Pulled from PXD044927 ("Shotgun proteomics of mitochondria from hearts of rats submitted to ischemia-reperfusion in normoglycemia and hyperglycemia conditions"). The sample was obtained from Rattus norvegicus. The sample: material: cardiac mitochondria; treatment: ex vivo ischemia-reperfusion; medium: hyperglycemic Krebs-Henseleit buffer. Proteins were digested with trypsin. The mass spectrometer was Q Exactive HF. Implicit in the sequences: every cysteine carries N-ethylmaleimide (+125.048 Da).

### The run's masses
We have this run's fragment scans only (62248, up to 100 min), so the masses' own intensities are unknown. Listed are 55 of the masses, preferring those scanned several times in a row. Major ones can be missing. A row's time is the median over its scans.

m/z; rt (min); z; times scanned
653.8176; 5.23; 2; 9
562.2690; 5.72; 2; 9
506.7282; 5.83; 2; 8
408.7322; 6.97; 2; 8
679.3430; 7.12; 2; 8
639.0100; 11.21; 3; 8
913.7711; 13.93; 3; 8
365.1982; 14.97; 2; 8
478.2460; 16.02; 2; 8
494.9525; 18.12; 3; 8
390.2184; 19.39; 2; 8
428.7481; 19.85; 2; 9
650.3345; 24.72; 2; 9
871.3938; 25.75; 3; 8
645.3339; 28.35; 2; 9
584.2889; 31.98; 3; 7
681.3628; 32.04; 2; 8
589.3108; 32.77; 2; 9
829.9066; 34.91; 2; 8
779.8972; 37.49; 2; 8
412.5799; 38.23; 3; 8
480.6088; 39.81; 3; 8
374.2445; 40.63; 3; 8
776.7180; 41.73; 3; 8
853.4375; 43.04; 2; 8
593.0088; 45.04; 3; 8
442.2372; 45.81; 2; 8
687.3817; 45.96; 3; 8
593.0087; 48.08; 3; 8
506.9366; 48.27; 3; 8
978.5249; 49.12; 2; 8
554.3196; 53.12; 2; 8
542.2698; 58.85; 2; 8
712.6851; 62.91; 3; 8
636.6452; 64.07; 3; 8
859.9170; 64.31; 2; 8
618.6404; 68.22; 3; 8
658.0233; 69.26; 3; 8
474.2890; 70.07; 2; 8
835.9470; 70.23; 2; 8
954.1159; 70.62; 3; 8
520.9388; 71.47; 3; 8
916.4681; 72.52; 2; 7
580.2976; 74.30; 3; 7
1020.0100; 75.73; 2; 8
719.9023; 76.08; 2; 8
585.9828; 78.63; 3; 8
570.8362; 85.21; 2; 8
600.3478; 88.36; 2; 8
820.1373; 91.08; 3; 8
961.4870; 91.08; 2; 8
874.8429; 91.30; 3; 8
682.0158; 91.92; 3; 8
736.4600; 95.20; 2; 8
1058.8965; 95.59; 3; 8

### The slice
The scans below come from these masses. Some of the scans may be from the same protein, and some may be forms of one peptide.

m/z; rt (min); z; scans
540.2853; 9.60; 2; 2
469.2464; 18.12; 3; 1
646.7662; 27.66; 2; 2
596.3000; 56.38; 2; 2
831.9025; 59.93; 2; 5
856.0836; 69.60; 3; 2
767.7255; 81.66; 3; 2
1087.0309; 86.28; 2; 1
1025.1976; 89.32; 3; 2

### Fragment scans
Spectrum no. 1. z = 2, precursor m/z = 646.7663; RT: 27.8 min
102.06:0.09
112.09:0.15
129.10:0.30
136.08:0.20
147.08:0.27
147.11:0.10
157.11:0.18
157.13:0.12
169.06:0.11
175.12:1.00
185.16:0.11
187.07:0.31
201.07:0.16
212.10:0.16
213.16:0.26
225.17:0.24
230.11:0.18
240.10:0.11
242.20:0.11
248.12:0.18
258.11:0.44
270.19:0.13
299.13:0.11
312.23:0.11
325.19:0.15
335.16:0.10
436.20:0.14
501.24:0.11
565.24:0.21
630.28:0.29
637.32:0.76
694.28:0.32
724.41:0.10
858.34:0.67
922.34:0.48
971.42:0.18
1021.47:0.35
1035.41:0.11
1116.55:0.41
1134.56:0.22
Proposed peptide: EGALCEENM(ox)R (confidence 0.99)
Source protein: Elongation factor 2 (Eef2, P05197)
Assigned peaks:
102.06 → a1
112.09 → imm(R-NH3)
157.11 → y1-H2O
169.06 → b2-H2O
175.12 → y1
187.07 → b2
230.11 → a3
240.10 → b3-H2O
258.11 → b3
436.20 → y3
501.24 → y4-CH4SO
565.24 → y4
630.28 → y5-CH4SO
694.28 → y5
858.34 → y6-CH4SO
922.34 → y6
971.42 → y7-CH4SO
1035.41 → y7

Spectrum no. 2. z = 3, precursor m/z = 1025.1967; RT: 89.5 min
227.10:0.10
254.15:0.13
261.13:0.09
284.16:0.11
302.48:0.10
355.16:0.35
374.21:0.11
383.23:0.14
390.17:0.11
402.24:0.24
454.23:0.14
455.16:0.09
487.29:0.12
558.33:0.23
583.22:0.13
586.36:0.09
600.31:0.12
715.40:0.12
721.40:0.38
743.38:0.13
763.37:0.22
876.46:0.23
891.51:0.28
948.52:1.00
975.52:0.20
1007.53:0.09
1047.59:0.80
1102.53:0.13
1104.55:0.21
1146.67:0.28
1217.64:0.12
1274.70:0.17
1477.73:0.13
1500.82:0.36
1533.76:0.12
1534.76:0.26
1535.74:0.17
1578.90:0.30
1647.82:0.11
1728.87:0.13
Proposed peptide: LM(ox)EPIYLVEIQCPEQVVGGIYGVLNR (confidence 0.99)
Source protein: Elongation factor 2 (Eef2, P05197)
Assigned peaks:
227.10 → EP internal
261.13 → b2
355.16 → PEQ internal
374.21 → PIY internal
390.17 → b3
402.24 → y3
454.23 → PEQV internal
455.16 → CPE internal
487.29 → PIYL internal
558.33 → y5
583.22 → QCPE internal
586.36 → PIYLV internal
600.31 → b5
715.40 → PIYLVE internal
721.40 → y6
763.37 → b6
876.46 → b7
891.51 → y8
948.52 → y9
975.52 → b8
1047.59 → y10
1104.55 → b9
1146.67 → y11
1217.64 → b10
1274.70 → y12
1500.82 → y14
1728.87 → y15

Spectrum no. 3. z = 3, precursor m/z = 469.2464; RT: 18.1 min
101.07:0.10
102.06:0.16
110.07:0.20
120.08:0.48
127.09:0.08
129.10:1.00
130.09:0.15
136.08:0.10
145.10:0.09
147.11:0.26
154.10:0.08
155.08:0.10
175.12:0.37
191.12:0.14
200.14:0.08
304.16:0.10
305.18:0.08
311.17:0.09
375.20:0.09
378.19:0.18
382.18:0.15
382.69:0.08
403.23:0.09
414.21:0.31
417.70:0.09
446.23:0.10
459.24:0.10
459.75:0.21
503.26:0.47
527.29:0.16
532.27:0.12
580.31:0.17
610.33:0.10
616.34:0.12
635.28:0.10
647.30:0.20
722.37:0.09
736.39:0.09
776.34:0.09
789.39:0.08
Proposed peptide: FAAKGEGQLGAAER as its M+1 isotope (confidence 0.90)
Source protein: Elongation factor 2 (Eef2, P05197)
Assigned peaks:
101.07 → imm(Q)
102.06 → imm(E)
120.08 → imm(F)
175.12 → y1
191.12 → a2
304.16 → y2
375.20 → y3
446.23 → y4
503.26 → y5
616.34 → y6
789.39 → b8

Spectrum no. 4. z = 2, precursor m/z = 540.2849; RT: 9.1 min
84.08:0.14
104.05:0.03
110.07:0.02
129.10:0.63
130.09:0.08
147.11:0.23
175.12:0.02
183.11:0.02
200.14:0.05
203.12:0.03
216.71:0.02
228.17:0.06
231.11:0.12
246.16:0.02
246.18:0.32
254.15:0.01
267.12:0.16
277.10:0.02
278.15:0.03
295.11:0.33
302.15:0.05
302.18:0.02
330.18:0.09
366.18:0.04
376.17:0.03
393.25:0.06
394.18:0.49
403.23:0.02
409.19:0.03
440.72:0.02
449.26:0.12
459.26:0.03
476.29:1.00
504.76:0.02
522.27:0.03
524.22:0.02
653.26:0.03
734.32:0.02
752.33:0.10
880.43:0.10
Proposed peptide: AKKVEDMMK (confidence 0.99)
Source protein: Elongation factor 2 (Eef2, P05197)
Assigned peaks:
84.08 → imm(K-NH3)
104.05 → imm(M)
129.10 → y1-H2O
130.09 → y1-NH3
147.11 → y1
183.11 → b2-NH3
200.14 → b2
278.15 → y2
409.19 → y3
440.72 → y7++
504.76 → y8++
524.22 → y4
653.26 → y5
734.32 → y6-H2O
752.33 → y6
880.43 → y7

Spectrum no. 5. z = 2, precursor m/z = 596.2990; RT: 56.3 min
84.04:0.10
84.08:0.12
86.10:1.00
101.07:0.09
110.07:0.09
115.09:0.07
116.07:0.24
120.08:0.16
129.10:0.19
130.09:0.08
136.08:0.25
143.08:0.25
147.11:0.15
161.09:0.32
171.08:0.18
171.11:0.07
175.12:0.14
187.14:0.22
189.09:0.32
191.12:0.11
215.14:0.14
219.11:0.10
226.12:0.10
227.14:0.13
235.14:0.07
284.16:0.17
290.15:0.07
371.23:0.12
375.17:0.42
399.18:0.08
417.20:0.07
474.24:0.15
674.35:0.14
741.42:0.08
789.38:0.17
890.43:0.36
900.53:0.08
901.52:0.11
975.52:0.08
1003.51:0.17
Proposed peptide: STLTDSLVCK (confidence 0.99)
Source protein: Elongation factor 2 (Eef2, P05197)
Assigned peaks:
84.08 → imm(K-NH3)
86.10 → imm(L/I)
129.10 → y1-H2O
130.09 → y1-NH3
147.11 → y1
161.09 → a2
171.08 → b2-H2O
187.14 → TL-CO internal
189.09 → b2
215.14 → TL internal
284.16 → b3-H2O
375.17 → y2
417.20 → LTDS internal
474.24 → y3
674.35 → y5
789.38 → y6
890.43 → y7
1003.51 → y8

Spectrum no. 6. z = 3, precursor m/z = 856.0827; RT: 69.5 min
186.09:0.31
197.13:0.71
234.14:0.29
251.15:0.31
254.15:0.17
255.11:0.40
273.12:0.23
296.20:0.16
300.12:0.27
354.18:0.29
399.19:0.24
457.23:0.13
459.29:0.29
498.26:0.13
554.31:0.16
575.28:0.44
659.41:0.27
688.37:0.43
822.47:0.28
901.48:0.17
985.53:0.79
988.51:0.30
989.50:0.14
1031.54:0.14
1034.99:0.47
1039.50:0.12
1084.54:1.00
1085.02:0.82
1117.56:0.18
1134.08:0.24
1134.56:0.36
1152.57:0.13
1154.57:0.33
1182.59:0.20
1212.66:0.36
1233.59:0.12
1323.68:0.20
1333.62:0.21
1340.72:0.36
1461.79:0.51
Proposed peptide: SDPVVSYRETVSEESNVLCLSK (confidence 0.99)
Source protein: Elongation factor 2 (Eef2, P05197)
Assigned peaks:
234.14 → y2
296.20 → PVV internal
300.12 → b3
399.19 → b4
498.26 → b5
575.28 → y4
688.37 → y5
901.48 → y7
988.51 → y8
1034.99 → y17++
1084.54 → y18++
1117.56 → y9
1134.08 → y19++
1134.56 → b10
1182.59 → y20++
1333.62 → y11
Probable co-eluting peptide: GQSVQQVYYSIGALAK [z=2] - b2 186.09, b3 273.12, y5 459.29, y7 659.41, y8 822.47, y9 985.53, y11 1212.66, y12 1340.72

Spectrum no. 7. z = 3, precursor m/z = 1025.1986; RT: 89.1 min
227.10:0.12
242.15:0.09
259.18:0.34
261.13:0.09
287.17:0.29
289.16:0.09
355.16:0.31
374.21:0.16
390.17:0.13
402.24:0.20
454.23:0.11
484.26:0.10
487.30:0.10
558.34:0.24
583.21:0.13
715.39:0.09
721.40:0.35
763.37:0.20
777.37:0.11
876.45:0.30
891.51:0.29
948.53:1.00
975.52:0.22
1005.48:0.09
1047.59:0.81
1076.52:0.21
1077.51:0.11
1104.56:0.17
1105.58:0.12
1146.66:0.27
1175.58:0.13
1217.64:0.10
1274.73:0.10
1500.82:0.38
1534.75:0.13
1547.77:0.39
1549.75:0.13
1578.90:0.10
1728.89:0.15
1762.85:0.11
Same precursor as scan 2 and at about the same time. The peaks in common include that scan's y5, y6, y8, y9, y10, y11, y14 and y15.
Proposed peptide: LM(ox)EPIYLVEIQCPEQVVGGIYGVLNR (confidence 0.99)
Source protein: Elongation factor 2 (Eef2, P05197)
Assigned peaks:
227.10 → EP internal
242.15 → IQ internal
261.13 → b2
289.16 → y2
355.16 → PEQ internal
374.21 → PIY internal
390.17 → b3
402.24 → y3
454.23 → PEQV internal
558.34 → y5
721.40 → y6
763.37 → b6
876.45 → b7
891.51 → y8
948.53 → y9
975.52 → b8
1047.59 → y10
1104.56 → b9
1146.66 → y11
1217.64 → b10
1274.73 → y12
1500.82 → y14
1728.89 → y15

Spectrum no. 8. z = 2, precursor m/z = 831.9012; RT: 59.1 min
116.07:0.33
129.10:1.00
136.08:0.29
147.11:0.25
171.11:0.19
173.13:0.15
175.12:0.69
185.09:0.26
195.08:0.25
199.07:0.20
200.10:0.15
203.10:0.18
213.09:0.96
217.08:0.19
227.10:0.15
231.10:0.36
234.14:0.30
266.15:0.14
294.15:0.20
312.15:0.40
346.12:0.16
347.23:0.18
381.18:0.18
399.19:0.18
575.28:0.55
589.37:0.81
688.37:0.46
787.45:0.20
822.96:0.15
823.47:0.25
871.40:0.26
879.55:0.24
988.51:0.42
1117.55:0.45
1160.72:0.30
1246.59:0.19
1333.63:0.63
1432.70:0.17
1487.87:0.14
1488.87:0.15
Against scan 6, the neutral mass is about 903.44 Da lighter. Shared peaks include scan 6's y2, y4, y5, y8, y9 and y11.
Proposed peptide: ETVSEESNVLCLSK (confidence 0.99)
Source protein: Elongation factor 2 (Eef2, P05197)
Assigned peaks:
129.10 → y1-H2O
147.11 → y1
199.07 → SE-H2O internal
203.10 → a2
213.09 → b2-H2O
217.08 → SE internal
231.10 → b2
234.14 → y2
312.15 → b3-H2O
346.12 → SEE internal
347.23 → y3
399.19 → b4-H2O
575.28 → y4
688.37 → y5
988.51 → y8
1117.55 → y9
1246.59 → y10
1333.63 → y11
1432.70 → y12

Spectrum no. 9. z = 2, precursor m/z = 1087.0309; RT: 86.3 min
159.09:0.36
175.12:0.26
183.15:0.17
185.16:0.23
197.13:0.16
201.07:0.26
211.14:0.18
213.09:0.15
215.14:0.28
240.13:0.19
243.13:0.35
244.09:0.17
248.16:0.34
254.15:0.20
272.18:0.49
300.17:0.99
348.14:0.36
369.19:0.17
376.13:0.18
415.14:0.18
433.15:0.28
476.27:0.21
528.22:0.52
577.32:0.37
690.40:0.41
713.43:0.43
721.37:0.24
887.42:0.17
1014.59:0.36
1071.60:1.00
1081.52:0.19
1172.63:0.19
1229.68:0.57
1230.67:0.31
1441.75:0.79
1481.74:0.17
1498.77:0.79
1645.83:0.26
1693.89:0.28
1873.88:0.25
Proposed peptide: IWCFGPDGTGPNILTDITK (confidence 0.99)
Source protein: Elongation factor 2 (Eef2, P05197)
Assigned peaks:
159.09 → imm(W)
197.13 → LT-H2O internal
213.09 → PD internal
215.14 → LT internal
248.16 → y2
272.18 → a2
300.17 → b2
415.14 → WC internal
433.15 → CFG internal
476.27 → y4
528.22 → b3
577.32 → y5
690.40 → y6
721.37 → y14++
1014.59 → y9
1071.60 → y10
1229.68 → y12
1441.75 → y14
1481.74 → y15-NH3
1498.77 → y15
1645.83 → y16
1873.88 → y17

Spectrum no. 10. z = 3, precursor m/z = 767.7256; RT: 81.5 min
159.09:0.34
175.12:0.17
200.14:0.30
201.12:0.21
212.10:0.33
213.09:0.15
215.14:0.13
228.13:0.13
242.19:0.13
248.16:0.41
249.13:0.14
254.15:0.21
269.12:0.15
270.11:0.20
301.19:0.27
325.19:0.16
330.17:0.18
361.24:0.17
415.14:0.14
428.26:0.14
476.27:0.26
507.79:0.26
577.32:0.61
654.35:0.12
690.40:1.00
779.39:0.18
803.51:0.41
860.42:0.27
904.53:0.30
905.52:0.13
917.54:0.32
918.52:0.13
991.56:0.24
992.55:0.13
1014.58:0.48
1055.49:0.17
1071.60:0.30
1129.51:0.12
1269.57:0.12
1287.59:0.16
Relative to scan 9, the neutral mass is about 128.11 Da heavier. Recurring here: scan 9's y2, y4, y5, y6, y9 and y10.
Proposed peptide: KIWCFGPDGTGPNILTDITK (confidence 0.99)
Source protein: Elongation factor 2 (Eef2, P05197)
Assigned peaks:
159.09 → imm(W)
200.14 → NI-CO internal
212.10 → PN internal
213.09 → PD internal
215.14 → LT internal
228.13 → NI internal
242.19 → b2
248.16 → y2
269.12 → GPN internal
270.11 → GPD internal
325.19 → PNI internal
330.17 → LTD internal
361.24 → y3
415.14 → WC internal
428.26 → b3
476.27 → y4
507.79 → y9++
577.32 → y5
654.35 → PNILTD internal
690.40 → y6
860.42 → b6
917.54 → y8
1014.58 → y9
1071.60 → y10
1129.51 → b9
1269.57 → b11-H2O
1287.59 → b11

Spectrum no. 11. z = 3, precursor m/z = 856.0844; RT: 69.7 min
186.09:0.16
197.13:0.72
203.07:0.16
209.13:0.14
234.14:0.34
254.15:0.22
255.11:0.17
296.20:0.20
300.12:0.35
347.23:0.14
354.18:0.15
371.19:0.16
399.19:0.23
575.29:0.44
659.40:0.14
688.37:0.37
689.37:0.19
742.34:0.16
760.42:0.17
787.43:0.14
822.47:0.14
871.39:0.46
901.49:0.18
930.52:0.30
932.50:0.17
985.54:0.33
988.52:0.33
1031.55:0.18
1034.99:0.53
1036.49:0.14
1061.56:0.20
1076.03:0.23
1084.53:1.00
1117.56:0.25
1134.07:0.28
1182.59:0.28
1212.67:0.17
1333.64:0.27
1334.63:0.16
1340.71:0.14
Same precursor as scan 6 and at about the same time. Recurring here: that scan's y7, y8, y9, y11, y17++, y18++, y19++ and y20++.
Proposed peptide: SDPVVSYRETVSEESNVLCLSK (confidence 0.99)
Source protein: Elongation factor 2 (Eef2, P05197)
Assigned peaks:
197.13 → PV internal
203.07 → b2
234.14 → y2
296.20 → PVV internal
300.12 → b3
347.23 → y3
371.19 → a4
399.19 → b4
575.29 → y4
688.37 → y5
787.43 → y6
901.49 → y7
988.52 → y8
1034.99 → y17++
1076.03 → y18-NH3++
1084.53 → y18++
1117.56 → y9
1134.07 → y19++
1182.59 → y20++
1333.64 → y11

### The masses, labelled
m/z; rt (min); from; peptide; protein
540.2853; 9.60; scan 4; AKKVEDMMK; Eef2
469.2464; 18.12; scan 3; FAAKGEGQLGAAER as its M+1 isotope; Eef2
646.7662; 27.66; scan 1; EGALCEENM(ox)R; Eef2
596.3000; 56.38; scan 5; STLTDSLVCK; Eef2
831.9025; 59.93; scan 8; ETVSEESNVLCLSK; Eef2
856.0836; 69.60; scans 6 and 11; SDPVVSYRETVSEESNVLCLSK; Eef2
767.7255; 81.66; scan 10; KIWCFGPDGTGPNILTDITK; Eef2
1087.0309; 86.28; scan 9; IWCFGPDGTGPNILTDITK; Eef2
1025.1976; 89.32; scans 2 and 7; LM(ox)EPIYLVEIQCPEQVVGGIYGVLNR; Eef2

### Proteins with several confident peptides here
- Scans 1, 2, 3, 4, 5, 6, 7, 8, 9, 10 and 11: 9 peptides of Elongation factor 2 (Eef2, P05197). These scans cover residues 33-42, 236-258, 573-594, 648-667, 689-698 and 740-765 of its 858 residues.